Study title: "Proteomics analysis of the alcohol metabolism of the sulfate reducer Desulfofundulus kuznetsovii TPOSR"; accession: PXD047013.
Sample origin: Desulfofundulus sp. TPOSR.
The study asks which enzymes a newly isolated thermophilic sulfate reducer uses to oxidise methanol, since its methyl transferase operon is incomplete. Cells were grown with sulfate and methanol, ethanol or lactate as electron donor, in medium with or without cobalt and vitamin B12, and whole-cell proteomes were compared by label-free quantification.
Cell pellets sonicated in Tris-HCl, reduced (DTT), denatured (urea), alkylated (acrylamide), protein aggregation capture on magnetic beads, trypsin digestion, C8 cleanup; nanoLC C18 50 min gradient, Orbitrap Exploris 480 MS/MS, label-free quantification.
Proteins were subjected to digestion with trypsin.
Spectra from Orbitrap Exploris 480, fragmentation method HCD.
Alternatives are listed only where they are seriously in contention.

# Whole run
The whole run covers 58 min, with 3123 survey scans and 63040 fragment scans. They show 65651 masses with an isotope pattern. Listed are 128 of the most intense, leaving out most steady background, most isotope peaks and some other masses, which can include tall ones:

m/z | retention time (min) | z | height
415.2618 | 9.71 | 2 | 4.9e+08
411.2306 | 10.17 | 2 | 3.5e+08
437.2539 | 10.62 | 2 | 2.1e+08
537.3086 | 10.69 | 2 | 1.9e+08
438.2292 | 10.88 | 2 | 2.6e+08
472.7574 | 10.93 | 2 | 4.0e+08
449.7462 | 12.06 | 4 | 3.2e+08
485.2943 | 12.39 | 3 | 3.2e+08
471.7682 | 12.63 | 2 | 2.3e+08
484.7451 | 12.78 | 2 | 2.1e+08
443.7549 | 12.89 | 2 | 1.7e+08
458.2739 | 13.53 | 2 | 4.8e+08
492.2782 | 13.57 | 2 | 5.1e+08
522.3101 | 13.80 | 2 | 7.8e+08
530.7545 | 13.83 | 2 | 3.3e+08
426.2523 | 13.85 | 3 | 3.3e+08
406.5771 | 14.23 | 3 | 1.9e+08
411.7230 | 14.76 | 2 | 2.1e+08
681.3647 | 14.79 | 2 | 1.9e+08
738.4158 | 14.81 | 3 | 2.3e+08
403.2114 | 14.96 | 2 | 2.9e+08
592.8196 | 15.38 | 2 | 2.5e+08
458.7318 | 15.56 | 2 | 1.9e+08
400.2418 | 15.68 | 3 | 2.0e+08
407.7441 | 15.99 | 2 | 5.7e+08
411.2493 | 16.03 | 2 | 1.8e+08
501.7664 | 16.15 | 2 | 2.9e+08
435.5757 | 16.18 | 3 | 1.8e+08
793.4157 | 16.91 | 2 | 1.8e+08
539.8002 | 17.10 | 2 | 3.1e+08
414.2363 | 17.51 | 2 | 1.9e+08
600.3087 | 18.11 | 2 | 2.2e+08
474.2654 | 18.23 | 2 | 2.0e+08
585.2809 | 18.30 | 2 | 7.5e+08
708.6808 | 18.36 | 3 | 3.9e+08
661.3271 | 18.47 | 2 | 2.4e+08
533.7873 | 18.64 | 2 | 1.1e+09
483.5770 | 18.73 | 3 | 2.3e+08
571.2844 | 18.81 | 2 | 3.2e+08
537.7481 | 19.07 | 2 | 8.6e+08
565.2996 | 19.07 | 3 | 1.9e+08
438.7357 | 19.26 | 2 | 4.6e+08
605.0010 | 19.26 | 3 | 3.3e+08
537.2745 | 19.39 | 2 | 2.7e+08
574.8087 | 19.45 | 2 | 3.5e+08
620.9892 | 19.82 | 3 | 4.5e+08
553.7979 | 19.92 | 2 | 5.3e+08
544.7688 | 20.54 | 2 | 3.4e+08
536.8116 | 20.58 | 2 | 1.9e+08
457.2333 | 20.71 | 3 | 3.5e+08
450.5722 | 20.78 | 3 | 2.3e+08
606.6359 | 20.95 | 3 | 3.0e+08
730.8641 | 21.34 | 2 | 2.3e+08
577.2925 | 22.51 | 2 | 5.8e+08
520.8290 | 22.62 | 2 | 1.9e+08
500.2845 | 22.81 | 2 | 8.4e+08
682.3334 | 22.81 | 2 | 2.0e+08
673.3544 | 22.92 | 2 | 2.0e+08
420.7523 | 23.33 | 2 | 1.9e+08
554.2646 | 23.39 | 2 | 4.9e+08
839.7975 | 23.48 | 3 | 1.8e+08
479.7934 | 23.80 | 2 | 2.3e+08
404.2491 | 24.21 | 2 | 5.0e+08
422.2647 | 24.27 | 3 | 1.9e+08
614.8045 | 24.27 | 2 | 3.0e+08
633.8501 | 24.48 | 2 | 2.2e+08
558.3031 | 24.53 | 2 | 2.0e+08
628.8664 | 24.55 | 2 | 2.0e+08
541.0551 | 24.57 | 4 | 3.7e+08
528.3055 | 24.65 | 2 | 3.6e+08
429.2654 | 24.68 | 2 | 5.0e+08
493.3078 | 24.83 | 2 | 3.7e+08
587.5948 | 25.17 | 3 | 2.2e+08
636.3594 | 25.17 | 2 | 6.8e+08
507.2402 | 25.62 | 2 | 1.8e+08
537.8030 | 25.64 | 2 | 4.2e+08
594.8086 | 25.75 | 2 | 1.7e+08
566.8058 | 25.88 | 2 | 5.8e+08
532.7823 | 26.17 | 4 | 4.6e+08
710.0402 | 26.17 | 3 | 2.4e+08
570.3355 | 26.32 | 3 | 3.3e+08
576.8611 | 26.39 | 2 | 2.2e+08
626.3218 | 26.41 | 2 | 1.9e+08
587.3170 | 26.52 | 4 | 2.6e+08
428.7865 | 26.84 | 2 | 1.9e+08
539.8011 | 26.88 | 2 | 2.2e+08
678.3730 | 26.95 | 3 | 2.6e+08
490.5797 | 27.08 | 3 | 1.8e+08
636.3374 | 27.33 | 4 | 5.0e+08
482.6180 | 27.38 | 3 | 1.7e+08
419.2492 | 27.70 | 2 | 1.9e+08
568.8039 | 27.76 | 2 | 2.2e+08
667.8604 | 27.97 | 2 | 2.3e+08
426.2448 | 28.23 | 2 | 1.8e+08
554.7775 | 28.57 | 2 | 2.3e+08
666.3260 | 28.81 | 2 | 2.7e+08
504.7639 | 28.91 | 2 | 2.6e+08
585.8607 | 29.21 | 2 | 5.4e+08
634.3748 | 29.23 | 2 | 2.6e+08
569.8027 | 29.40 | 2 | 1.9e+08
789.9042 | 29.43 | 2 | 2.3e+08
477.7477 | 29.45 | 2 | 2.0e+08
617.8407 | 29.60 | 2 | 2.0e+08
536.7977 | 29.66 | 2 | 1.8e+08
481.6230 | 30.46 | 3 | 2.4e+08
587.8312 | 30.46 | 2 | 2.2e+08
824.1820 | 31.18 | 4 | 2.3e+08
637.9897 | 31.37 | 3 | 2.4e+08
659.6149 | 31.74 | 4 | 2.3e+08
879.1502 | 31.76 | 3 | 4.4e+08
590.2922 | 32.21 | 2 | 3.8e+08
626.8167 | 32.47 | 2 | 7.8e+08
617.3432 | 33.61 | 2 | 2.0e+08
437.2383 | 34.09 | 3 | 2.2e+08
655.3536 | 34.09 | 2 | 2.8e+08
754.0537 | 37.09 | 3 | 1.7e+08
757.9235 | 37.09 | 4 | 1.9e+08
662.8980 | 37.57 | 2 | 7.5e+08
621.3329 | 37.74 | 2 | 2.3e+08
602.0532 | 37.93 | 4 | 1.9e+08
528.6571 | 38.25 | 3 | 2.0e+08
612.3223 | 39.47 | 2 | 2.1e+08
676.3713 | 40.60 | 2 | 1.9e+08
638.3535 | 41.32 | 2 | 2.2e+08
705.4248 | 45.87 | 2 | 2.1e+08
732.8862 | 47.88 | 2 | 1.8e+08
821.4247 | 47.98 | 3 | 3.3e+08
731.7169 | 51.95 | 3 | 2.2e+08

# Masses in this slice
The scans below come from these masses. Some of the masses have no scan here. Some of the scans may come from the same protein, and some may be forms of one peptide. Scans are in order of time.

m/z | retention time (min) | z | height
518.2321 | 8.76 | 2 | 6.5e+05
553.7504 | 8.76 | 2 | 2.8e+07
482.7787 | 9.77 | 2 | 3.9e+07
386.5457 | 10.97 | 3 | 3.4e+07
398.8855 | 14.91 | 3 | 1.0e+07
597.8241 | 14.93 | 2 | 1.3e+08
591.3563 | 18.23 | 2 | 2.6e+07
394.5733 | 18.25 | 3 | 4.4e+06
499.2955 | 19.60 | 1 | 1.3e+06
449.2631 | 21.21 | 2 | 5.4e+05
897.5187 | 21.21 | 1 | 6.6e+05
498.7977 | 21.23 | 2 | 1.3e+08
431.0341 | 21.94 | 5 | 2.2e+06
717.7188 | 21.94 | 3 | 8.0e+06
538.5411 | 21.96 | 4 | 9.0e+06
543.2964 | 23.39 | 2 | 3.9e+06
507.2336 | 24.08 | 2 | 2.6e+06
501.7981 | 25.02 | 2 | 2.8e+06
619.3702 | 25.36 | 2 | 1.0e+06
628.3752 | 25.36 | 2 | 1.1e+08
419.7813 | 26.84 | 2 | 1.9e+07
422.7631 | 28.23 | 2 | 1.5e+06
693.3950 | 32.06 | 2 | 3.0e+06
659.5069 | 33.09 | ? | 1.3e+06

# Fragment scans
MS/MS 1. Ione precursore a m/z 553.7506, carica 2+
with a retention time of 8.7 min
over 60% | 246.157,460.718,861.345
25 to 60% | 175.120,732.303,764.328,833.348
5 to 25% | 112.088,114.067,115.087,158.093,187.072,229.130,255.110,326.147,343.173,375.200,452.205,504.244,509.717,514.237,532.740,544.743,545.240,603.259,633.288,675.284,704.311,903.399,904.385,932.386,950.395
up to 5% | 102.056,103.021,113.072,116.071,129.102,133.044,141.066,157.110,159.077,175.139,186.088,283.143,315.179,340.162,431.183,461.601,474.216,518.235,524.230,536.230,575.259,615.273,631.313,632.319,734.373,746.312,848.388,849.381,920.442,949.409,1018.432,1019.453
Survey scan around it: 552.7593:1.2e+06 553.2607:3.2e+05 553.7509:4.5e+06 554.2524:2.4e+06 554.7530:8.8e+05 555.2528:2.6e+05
Peaks accounted for: 175.120 is y(1)+, 246.157 is y(2)+, 375.200 is y(3)+, 504.244 is y(4)+, 633.288 is y(5)+, 764.328 is y(6)+, 460.718 is y(7)++, 518.235 is y(8)++, 187.072 is b(2)+, 343.173 is b(3)+, 474.216 is b(4)+, 603.259 is b(5)+, 732.303 is b(6)+, 861.345 is b(7)+, 932.386 is b(8)+, 157.110 is y(1)-H2O+, 158.093 is y(1)-NH3+, 229.130 is y(2)-NH3+, 615.273 is y(5)-H2O+, 746.312 is y(6)-H2O+, 903.399 is y(7)-NH3+, 452.205 is y(7)-NH3++, 1018.432 is y(8)-NH3+, 509.717 is y(8)-NH3++, 326.147 is b(3)-NH3+, 159.077 is a(2)+, 315.179 is a(3)+, 704.311 is a(6)+, 833.348 is a(7)+, 904.385 is a(8)+, 544.743 is parent-H2O++, 545.240 is parent-NH3++, 102.056 is immonium E, 112.088 is immonium R-NH3
Suggested sequence: ADRMEEEAR - 99%

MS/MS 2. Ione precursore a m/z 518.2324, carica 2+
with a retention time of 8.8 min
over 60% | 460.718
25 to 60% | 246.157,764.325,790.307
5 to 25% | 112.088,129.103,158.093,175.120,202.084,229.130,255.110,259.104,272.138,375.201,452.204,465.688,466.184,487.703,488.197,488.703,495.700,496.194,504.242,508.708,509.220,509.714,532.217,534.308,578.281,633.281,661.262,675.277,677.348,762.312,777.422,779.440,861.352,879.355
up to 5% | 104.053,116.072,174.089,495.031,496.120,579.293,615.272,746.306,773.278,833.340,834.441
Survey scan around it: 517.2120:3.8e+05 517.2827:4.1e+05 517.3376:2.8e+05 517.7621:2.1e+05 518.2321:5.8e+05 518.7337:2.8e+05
Compared with scan 1, the neutral mass is about 71.04 Da lighter. The two peak together, so the shorter may have broken off the longer in the ion source. Shared peaks include scan 1's y(1)+, y(2)+, y(3)+, y(4)+, y(5)+, y(6)+ and y(7)++. Shifted by that mass: that scan's b(3)+ to 272.138 (b(2)+ here), b(5)+ to 532.217 (b(4)+ here), b(6)+ to 661.262 (b(5)+ here), b(7)+ to 790.307 (b(6)+ here), b(8)+ to 861.352 (b(7)+ here).
Peaks accounted for: 175.120 is y(1)+, 246.157 is y(2)+, 375.201 is y(3)+, 504.242 is y(4)+, 633.281 is y(5)+, 764.325 is y(6)+, 460.718 is y(7)++, 272.138 is b(2)+, 532.217 is b(4)+, 661.262 is b(5)+, 790.307 is b(6)+, 861.352 is b(7)+, 158.093 is y(1)-NH3+, 229.130 is y(2)-NH3+, 615.272 is y(5)-H2O+, 746.306 is y(6)-H2O+, 452.204 is y(7)-NH3++, 255.110 is b(2)-NH3+, 773.278 is b(6)-NH3+, 762.312 is a(6)+, 509.220 is parent-H2O++, 509.714 is parent-NH3++, 104.053 is immonium M, 112.088 is immonium R-NH3
Suggested sequence: DRMEEEAR - 99%

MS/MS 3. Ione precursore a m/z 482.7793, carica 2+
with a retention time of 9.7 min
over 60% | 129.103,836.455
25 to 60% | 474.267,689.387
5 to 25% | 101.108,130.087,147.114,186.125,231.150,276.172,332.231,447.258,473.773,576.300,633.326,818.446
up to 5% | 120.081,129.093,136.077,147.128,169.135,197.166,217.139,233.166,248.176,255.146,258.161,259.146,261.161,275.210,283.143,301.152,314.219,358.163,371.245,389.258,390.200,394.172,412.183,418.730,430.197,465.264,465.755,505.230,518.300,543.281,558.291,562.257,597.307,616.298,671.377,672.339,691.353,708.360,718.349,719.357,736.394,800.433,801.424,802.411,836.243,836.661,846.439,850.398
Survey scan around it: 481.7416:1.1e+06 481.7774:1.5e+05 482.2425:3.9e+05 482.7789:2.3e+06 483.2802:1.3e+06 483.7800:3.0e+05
Peaks accounted for: 147.114 is y(1)+, 275.210 is y(2)+, 332.231 is y(3)+, 447.258 is y(4)+, 576.300 is y(5)+, 689.387 is y(6)+, 836.455 is y(7)+, 418.730 is y(7)++, 276.172 is b(2)+, 389.258 is b(3)+, 518.300 is b(4)+, 633.326 is b(5)+, 818.446 is b(7)+, 129.103 is y(1)-H2O+, 130.087 is y(1)-NH3+, 314.219 is y(3)-H2O+, 558.291 is y(5)-H2O+, 671.377 is y(6)-H2O+, 258.161 is b(2)-H2O+, 259.146 is b(2)-NH3+, 371.245 is b(3)-H2O+, 616.298 is b(5)-NH3+, 672.339 is b(6)-H2O+, 800.433 is b(7)-H2O+, 801.424 is b(7)-NH3+, 101.108 is a(1)+, 248.176 is a(2)+, 473.773 is parent-H2O++, 474.267 is parent-NH3++, 186.125 is int GK, 233.166 is int FL-CO, 261.161 is int FL, 301.152 is int DGK, 358.163 is int LED, 430.197 is int EDGK, 505.230 is int FLED, 120.081 is immonium F
Suggested sequence: KFLEDGKK - 99%

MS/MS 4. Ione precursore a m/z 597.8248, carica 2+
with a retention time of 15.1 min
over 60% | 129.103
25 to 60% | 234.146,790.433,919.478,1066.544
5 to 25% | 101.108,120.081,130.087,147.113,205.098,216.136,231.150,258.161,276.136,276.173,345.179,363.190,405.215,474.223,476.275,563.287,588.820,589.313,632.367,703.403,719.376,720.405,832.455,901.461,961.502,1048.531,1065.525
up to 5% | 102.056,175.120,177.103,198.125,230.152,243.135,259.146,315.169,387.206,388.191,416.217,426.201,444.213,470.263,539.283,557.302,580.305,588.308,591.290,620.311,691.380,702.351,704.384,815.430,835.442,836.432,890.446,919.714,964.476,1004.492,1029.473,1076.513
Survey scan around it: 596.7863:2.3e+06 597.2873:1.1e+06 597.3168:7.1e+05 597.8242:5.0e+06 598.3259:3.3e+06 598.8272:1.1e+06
Peaks accounted for: 147.113 is y(1)+, 234.146 is y(2)+, 363.190 is y(3)+, 476.275 is y(4)+, 632.367 is y(6)+, 703.403 is y(7)+, 790.433 is y(8)+, 919.478 is y(9)+, 1066.544 is y(10)+, 276.173 is b(2)+, 405.215 is b(3)+, 563.287 is b(5)+, 620.311 is b(6)+, 719.376 is b(7)+, 832.455 is b(8)+, 961.502 is b(9)+, 1048.531 is b(10)+, 129.103 is y(1)-H2O+, 130.087 is y(1)-NH3+, 216.136 is y(2)-H2O+, 345.179 is y(3)-H2O+, 901.461 is y(9)-H2O+, 258.161 is b(2)-H2O+, 259.146 is b(2)-NH3+, 387.206 is b(3)-H2O+, 388.191 is b(3)-NH3+, 702.351 is b(7)-NH3+, 815.430 is b(8)-NH3+, 101.108 is a(1)+, 691.380 is a(7)+, 588.820 is parent-H2O++, 589.313 is parent-NH3++, 243.135 is int IE, 315.169 is int SAGV, 102.056 is immonium E, 120.081 is immonium F
Suggested sequence: KFESAGVIESK - 99%

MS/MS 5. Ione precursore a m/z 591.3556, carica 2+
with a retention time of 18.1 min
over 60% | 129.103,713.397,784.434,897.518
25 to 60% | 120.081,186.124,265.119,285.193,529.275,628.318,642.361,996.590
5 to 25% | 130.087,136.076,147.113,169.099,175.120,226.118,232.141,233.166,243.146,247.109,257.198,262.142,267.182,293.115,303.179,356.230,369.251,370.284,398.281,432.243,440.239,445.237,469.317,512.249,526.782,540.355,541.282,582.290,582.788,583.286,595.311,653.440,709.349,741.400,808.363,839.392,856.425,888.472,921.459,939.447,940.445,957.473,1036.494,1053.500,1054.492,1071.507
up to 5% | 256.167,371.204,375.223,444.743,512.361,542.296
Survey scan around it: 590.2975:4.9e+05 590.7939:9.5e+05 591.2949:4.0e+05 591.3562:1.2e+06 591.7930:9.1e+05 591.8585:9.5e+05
Peaks accounted for: 175.120 is y(1)+, 232.141 is y(2)+, 529.275 is y(5)+, 642.361 is y(6)+, 713.397 is y(7)+, 784.434 is y(8)+, 897.518 is y(9)+, 996.590 is y(10)+, 186.124 is b(2)+, 285.193 is b(3)+, 398.281 is b(4)+, 469.317 is b(5)+, 540.355 is b(6)+, 653.440 is b(7)+, 512.249 is y(5)-NH3+, 169.099 is b(2)-NH3+, 267.182 is b(3)-H2O+, 257.198 is a(3)+, 370.284 is a(4)+, 512.361 is a(6)+, 256.167 is int LAA, 369.251 is int LAAL
Suggested sequence: GKVLAALPAEGR - 99%

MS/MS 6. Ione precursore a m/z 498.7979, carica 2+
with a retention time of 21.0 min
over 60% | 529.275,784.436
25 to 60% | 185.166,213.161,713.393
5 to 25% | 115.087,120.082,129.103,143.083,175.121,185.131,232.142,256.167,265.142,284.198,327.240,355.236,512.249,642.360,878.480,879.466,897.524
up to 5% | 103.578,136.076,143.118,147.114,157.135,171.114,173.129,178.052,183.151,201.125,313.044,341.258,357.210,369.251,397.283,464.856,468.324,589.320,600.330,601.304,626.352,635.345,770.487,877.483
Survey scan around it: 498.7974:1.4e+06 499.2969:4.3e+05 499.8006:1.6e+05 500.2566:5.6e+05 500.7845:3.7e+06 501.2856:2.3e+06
Compared with scan 5, this peptide measures about 185.12 Da lighter. Recurring here: scan 5's y(1)+, y(2)+, y(5)+, y(6)+, y(7)+, y(8)+ and y(9)+. Shifted by that mass: that scan's b(4)+ to 213.161 (b(2)+ here), b(5)+ to 284.198 (b(3)+ here), b(6)+ to 355.236 (b(4)+ here), b(7)+ to 468.324 (b(5)+ here).
Peaks accounted for: 175.121 is y(1)+, 232.142 is y(2)+, 529.275 is y(5)+, 265.142 is y(5)++, 642.360 is y(6)+, 713.393 is y(7)+, 784.436 is y(8)+, 897.524 is y(9)+, 213.161 is b(2)+, 284.198 is b(3)+, 355.236 is b(4)+, 468.324 is b(5)+, 512.249 is y(5)-NH3+, 185.166 is a(2)+, 327.240 is a(4)+, 115.087 is int AA-CO, 143.083 is int AA, 157.135 is int LA-CO, 185.131 is int LA, 256.167 is int LAA, 369.251 is int LAAL
Suggested sequence: VLAALPAEGR - 99%

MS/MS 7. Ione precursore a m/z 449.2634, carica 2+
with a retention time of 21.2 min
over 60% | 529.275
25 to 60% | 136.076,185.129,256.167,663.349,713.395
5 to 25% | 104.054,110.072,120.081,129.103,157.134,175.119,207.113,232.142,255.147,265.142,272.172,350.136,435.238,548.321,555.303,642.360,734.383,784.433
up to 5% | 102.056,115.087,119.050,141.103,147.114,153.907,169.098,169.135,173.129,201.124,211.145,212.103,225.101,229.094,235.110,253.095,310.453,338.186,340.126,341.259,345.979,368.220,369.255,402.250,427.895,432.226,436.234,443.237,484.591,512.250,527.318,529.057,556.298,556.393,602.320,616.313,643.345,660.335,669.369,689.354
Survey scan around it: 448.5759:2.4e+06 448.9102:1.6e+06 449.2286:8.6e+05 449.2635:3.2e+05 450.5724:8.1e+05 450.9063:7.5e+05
Compared with scan 6, the neutral mass is about 99.07 Da lighter. The two peak together, so the shorter may have broken off the longer in the ion source. Recurring here: that scan's y(1)+, y(2)+, y(5)+, y(5)++, y(6)+, y(7)+ and y(8)+. Shifted by that mass: scan 6's b(3)+ to 185.129 (b(2)+ here), b(4)+ to 256.167 (b(3)+ here), b(5)+ to 369.255 (b(4)+ here).
Peaks accounted for: 175.119 is y(1)+, 232.142 is y(2)+, 432.226 is y(4)+, 529.275 is y(5)+, 265.142 is y(5)++, 642.360 is y(6)+, 713.395 is y(7)+, 784.433 is y(8)+, 185.129 is b(2)+, 256.167 is b(3)+, 369.255 is b(4)+, 512.250 is y(5)-NH3+, 157.134 is a(2)+, 341.259 is a(4)+, 141.103 is int PA-CO, 169.098 is int PA, 211.145 is int LP, 102.056 is immonium E
Suggested sequence: LAALPAEGR - 99%

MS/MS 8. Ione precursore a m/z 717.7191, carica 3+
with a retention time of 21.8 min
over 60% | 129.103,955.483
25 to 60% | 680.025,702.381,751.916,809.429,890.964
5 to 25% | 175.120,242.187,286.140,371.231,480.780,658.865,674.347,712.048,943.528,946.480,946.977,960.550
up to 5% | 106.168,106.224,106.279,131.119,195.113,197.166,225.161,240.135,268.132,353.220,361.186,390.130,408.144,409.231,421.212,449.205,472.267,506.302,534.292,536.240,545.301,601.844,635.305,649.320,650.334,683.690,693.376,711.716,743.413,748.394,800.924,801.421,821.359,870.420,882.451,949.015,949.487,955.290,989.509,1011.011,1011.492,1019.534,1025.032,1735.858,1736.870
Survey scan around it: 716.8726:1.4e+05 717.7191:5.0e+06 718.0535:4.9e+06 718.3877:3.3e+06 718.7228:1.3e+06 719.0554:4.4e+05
Peaks accounted for: 175.120 is y(1)+, 409.231 is y(3)+, 960.550 is y(8)+, 480.780 is y(8)++, 545.301 is y(9)++, 601.844 is y(10)++, 658.865 is y(11)++, 702.381 is y(12)++, 751.916 is y(13)++, 809.429 is y(14)++, 890.964 is y(15)++, 955.483 is y(16)++, 1019.534 is y(17)++, 680.025 is y(17)+++, 242.187 is b(2)+, 371.231 is b(3)+, 534.292 is b(4)+, 649.320 is b(5)+, 748.394 is b(6)+, 943.528 is y(8)-NH3+, 472.267 is y(8)-NH3++, 693.376 is y(12)-H2O++, 800.924 is y(14)-NH3++, 882.451 is y(15)-NH3++, 946.480 is y(16)-H2O++, 946.977 is y(16)-NH3++, 1011.011 is y(17)-NH3++, 225.161 is b(2)-NH3+, 353.220 is b(3)-H2O+, 506.302 is a(4)+, 711.716 is parent-H2O+++, 712.048 is parent-NH3+++, 390.130 is int EYD-H2O, 408.144 is int EYD, 421.212 is int KEY, 536.240 is int KEYD, 801.421 is y(14)-NH3++ M+1
Suggested sequence: IKEYDVSNLEPQVARPHR - 99%

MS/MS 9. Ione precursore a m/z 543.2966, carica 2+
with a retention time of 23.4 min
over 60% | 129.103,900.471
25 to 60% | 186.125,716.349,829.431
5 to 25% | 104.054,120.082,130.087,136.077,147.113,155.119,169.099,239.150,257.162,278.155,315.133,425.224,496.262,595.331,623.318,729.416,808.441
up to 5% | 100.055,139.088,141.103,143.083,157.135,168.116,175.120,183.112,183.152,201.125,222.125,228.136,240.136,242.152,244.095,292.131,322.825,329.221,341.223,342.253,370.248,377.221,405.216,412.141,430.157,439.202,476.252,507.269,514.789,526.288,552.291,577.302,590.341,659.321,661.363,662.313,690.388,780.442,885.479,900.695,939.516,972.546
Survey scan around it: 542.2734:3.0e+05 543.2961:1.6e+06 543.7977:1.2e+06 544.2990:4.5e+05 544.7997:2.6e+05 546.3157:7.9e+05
Peaks accounted for: 147.113 is y(1)+, 278.155 is y(2)+, 425.224 is y(3)+, 496.262 is y(4)+, 659.321 is y(5)+, 716.349 is y(6)+, 829.431 is y(7)+, 900.471 is y(8)+, 514.789 is y(9)++, 186.125 is b(2)+, 257.162 is b(3)+, 370.248 is b(4)+, 661.363 is b(7)+, 808.441 is b(8)+, 129.103 is y(1)-H2O+, 130.087 is y(1)-NH3+, 168.116 is b(2)-H2O+, 169.099 is b(2)-NH3+, 239.150 is b(3)-H2O+, 240.136 is b(3)-NH3+, 342.253 is a(4)+, 780.442 is a(8)+, 242.152 is int ALG, 292.131 is int GYA, 405.216 is int ALGY, 439.202 is int GYAF, 104.054 is immonium M, 120.082 is immonium F, 136.077 is immonium Y
Suggested sequence: GKALGYAFMK - 99%

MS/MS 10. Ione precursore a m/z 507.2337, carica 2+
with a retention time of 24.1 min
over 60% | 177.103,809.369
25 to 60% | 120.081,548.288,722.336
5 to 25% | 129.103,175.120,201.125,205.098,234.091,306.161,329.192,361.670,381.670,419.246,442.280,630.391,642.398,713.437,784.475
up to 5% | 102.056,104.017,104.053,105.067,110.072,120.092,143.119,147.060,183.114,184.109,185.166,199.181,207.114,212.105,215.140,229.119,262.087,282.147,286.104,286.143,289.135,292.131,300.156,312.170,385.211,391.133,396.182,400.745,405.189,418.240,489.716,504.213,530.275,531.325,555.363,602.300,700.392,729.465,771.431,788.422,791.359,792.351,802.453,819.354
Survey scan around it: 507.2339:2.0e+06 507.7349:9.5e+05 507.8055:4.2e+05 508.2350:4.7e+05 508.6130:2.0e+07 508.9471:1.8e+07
Peaks accounted for: 175.120 is y(1)+, 306.161 is y(2)+, 419.246 is y(3)+, 548.288 is y(4)+, 722.336 is y(5)+, 361.670 is y(5)++, 809.369 is y(6)+, 405.189 is y(6)++, 205.098 is b(2)+, 292.131 is b(3)+, 289.135 is y(2)-NH3+, 530.275 is y(4)-H2O+, 791.359 is y(6)-H2O+, 396.182 is y(6)-H2O++, 177.103 is a(2)+, 234.091 is int SC[Propionamide]-CO, 262.087 is int SC[Propionamide], 391.133 is int SC[Propionamide]E, 504.213 is int SC[Propionamide]EI, 102.056 is immonium E, 104.053 is immonium M, 120.081 is immonium F
Suggested sequence: GFSC[Propionamide]EIMR - 99%
Likely also present: ADVVVIGVSR/2 at m/z 507.80, with 286.143 is b(3)+, 385.211 is b(4)+, 418.240 is y(4)+, 531.325 is y(5)+, 729.465 is y(7)+

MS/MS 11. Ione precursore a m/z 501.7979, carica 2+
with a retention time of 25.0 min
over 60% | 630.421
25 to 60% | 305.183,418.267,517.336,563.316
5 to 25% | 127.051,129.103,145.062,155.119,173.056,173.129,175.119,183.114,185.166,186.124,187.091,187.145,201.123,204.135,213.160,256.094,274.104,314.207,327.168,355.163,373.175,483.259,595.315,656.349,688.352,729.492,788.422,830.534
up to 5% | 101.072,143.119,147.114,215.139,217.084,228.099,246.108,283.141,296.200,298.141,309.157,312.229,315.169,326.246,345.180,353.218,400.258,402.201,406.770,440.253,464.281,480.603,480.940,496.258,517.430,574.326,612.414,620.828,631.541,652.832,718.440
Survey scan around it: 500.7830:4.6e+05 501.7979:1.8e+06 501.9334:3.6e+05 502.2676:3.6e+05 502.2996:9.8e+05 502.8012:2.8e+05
Peaks accounted for: 147.114 is y(1)+, 204.135 is y(2)+, 305.183 is y(3)+, 418.267 is y(4)+, 517.336 is y(5)+, 630.421 is y(6)+, 729.492 is y(7)+, 830.534 is y(8)+, 173.056 is b(2)+, 274.104 is b(3)+, 373.175 is b(4)+, 129.103 is y(1)-H2O+, 186.124 is y(2)-H2O+, 400.258 is y(4)-H2O+, 612.414 is y(6)-H2O+, 406.770 is y(8)-H2O++, 464.281 is y(9)-H2O++, 256.094 is b(3)-H2O+, 355.163 is b(4)-H2O+, 145.062 is a(2)+, 246.108 is a(3)+, 345.180 is a(4)+, 173.129 is int TV-CO, 183.114 is int TV-H2O, 185.166 is int VL-CO, 187.145 is int LT-CO, 201.123 is int TV, 213.160 is int VL, 215.139 is int LT, 217.084 is int DT, 296.200 is int TVL-H2O, 312.229 is int VLV, 314.207 is int TVL, 326.246 is int LVL
Suggested sequence: GDTVLVLTGK - 95%

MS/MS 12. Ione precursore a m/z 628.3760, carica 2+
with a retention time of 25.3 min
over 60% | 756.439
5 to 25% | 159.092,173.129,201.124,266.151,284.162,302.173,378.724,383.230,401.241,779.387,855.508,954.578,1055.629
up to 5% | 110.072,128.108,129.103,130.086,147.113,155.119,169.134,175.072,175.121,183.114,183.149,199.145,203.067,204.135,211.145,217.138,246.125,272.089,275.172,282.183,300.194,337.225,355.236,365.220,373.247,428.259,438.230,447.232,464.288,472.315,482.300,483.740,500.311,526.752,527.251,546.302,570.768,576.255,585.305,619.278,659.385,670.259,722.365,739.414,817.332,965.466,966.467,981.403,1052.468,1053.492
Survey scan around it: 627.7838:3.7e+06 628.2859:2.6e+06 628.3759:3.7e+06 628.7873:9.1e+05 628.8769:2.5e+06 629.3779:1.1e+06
Peaks accounted for: 175.121 is y(1)+, 447.232 is y(5)+, 546.302 is y(6)+, 659.385 is y(7)+, 756.439 is y(8)+, 378.724 is y(8)++, 855.508 is y(9)+, 428.259 is y(9)++, 954.578 is y(10)+, 1055.629 is y(11)+, 201.124 is b(2)+, 302.173 is b(3)+, 401.241 is b(4)+, 500.311 is b(5)+, 739.414 is y(8)-NH3+, 183.114 is b(2)-H2O+, 284.162 is b(3)-H2O+, 383.230 is b(4)-H2O+, 482.300 is b(5)-H2O+, 173.129 is a(2)+, 373.247 is a(4)+, 472.315 is a(5)+, 183.149 is int PI-CO, 199.145 is int VV, 211.145 is int PI, 282.183 is int TVV-H2O, 300.194 is int TVV
Suggested sequence: VTTVVPIVGAGSR - 99%

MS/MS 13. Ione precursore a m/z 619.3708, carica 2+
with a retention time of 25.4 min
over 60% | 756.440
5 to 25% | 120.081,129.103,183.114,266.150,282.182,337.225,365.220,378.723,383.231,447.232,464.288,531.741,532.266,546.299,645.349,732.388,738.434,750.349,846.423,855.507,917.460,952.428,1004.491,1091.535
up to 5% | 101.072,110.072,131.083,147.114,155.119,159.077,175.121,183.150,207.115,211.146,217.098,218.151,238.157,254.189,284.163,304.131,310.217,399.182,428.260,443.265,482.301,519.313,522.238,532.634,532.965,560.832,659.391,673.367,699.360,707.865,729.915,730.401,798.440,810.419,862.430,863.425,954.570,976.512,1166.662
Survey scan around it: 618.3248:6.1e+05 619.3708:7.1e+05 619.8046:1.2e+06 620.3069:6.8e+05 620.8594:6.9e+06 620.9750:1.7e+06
Peaks accounted for: 175.121 is y(1)+, 447.232 is y(5)+, 546.299 is y(6)+, 659.391 is y(7)+, 756.440 is y(8)+, 378.723 is y(8)++, 855.507 is y(9)+, 428.260 is y(9)++, 954.570 is y(10)+, 519.313 is y(11)++, 284.163 is b(3)+, 383.231 is b(4)+, 482.301 is b(5)+, 738.434 is y(8)-H2O+, 560.832 is y(12)-H2O++, 183.114 is b(2)-H2O+, 266.150 is b(3)-H2O+, 365.220 is b(4)-H2O+, 464.288 is b(5)-H2O+, 183.150 is int PI-CO, 211.146 is int PI, 282.182 is int T[Dehydrated]VV, 310.217 is int VPI
Suggested sequence: VTT[Dehydrated]VVPIVGAGSR - 45%; else VT[Dehydrated]TVVPIVGAGSR - 40%

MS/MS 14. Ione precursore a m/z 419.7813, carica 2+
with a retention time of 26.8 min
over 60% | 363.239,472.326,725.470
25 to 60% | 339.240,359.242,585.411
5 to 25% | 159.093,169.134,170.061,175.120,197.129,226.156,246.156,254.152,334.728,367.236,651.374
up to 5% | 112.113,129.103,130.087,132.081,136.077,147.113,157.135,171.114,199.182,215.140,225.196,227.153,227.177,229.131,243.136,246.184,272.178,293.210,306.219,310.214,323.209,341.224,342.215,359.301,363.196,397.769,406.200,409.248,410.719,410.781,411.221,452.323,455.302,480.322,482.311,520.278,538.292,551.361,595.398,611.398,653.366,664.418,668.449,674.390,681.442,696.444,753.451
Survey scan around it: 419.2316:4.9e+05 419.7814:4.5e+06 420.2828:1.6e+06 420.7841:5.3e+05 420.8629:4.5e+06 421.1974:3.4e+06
Peaks accounted for: 175.120 is y(1)+, 246.156 is y(2)+, 359.242 is y(3)+, 472.326 is y(4)+, 585.411 is y(5)+, 293.210 is y(5)++, 668.449 is y(6)+, 334.728 is y(6)++, 725.470 is y(7)+, 363.239 is y(7)++, 171.114 is b(2)+, 254.152 is b(3)+, 367.236 is b(4)+, 480.322 is b(5)+, 229.131 is y(2)-NH3+, 342.215 is y(3)-NH3+, 455.302 is y(4)-NH3+, 226.156 is a(3)+, 339.240 is a(4)+, 452.323 is a(5)+, 169.134 is int T[Dehydrated]L-CO, 197.129 is int T[Dehydrated]L, 199.182 is int LI-CO, 227.177 is int LI, 310.214 is int T[Dehydrated]LI
Suggested sequence: LGT[Dehydrated]LILAR - 90%

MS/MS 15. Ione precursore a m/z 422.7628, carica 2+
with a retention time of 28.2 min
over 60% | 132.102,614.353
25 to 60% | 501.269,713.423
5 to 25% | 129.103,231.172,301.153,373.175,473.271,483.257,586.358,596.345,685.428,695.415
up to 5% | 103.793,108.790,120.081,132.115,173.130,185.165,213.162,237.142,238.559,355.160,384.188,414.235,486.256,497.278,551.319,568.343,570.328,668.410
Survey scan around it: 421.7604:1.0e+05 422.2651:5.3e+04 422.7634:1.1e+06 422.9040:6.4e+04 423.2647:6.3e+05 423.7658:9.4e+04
Peaks accounted for: 132.102 is y(1)+, 231.172 is y(2)+, 301.153 is b(3)+, 501.269 is b(5)+, 614.353 is b(6)+, 713.423 is b(7)+, 213.162 is y(2)-H2O+, 384.188 is b(4)-H2O+, 483.257 is b(5)-H2O+, 596.345 is b(6)-H2O+, 695.415 is b(7)-H2O+, 473.271 is a(5)+, 586.358 is a(6)+, 685.428 is a(7)+, 373.175 is int GDTV
Suggested sequence: KGDTVLVL - 90%; else KGDTVLVI - 10%

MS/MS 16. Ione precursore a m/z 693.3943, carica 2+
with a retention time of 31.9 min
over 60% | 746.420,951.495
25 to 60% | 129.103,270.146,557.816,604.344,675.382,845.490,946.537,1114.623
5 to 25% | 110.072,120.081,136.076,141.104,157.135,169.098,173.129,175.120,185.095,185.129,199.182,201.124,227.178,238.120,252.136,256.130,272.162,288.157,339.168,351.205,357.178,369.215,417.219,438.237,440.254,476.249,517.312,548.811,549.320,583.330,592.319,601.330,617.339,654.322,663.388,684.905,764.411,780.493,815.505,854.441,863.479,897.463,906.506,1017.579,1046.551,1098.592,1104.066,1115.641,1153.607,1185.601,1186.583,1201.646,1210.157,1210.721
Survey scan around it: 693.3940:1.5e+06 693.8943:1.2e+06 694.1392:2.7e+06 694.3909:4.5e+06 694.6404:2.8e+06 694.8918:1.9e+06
Peaks accounted for: 175.120 is y(1)+, 517.312 is y(5)+, 604.344 is y(6)+, 675.382 is y(7)+, 746.420 is y(8)+, 845.490 is y(9)+, 946.537 is y(10)+, 1017.579 is y(11)+, 1114.623 is y(12)+, 557.816 is y(12)++, 601.330 is y(13)++, 185.129 is b(2)+, 272.162 is b(3)+, 369.215 is b(4)+, 440.254 is b(5)+, 548.811 is y(12)-H2O++, 351.205 is b(4)-H2O+, 157.135 is a(2)+, 141.104 is int PA-CO, 169.098 is int PA, 173.129 is int TV-CO, 185.095 is int SP, 201.124 is int TV, 238.120 is int ASP-H2O, 252.136 is int PAT-H2O, 256.130 is int ASP, 270.146 is int PAT, 357.178 is int SPAT
Suggested sequence: LASPATVAASALTGR - 99%

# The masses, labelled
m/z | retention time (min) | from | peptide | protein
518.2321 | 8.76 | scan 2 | DRMEEEAR | codY
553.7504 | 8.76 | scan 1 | ADRMEEEAR | codY
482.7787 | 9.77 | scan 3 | KFLEDGKK | rplX
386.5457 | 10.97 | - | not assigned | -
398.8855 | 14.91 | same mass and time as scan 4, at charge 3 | KFESAGVIESK | codY
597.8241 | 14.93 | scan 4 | KFESAGVIESK | codY
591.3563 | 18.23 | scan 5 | GKVLAALPAEGR | rplX
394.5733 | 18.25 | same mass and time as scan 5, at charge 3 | GKVLAALPAEGR | rplX
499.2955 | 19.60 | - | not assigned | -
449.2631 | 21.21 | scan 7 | LAALPAEGR | rplX
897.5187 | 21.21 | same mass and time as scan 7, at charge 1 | LAALPAEGR | rplX
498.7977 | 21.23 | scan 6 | VLAALPAEGR | rplX
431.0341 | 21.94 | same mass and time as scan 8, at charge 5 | IKEYDVSNLEPQVARPHR | leuC
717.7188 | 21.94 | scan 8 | IKEYDVSNLEPQVARPHR | leuC
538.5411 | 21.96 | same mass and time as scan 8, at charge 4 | IKEYDVSNLEPQVARPHR | leuC
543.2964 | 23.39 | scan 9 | GKALGYAFMK | codY
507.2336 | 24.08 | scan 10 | GFSC[Propionamide]EIMR | codY
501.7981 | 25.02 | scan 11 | GDTVLVLTGK | rplX
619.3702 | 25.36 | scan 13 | VTT[Dehydrated]VVPIVGAGSR (site uncertain) | codY
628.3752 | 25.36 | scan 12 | VTTVVPIVGAGSR | codY
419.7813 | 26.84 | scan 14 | LGT[Dehydrated]LILAR | codY
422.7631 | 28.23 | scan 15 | KGDTVLVL | rplX
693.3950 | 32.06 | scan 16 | LASPATVAASALTGR | leuC
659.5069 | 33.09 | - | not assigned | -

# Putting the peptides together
- Scans 1, 2, 4, 9, 10, 12, 13 and 14: 7 peptides of Global transcriptional regulator CodY (codY, A0A1M6EYE4, Desulfofundulus thermosubterraneus). These scans cover residues 47-64, 112-132, 161-169 and 225-235 of its 261 residues.
- Scans 3, 5, 6, 7, 11 and 15: 6 peptides of Large ribosomal subunit protein uL24 (rplX, A0A1M6G8N8, Desulfofundulus thermosubterraneus). These scans cover residues 8-18, 24-35 and 87-94 of its 106 residues.
- Scans 8 and 16: 2 peptides of 3-isopropylmalate dehydratase large subunit (leuC, A0A1M6ISZ5, Desulfofundulus thermosubterraneus). These scans cover residues 257-274 and 395-409 of its 418 residues.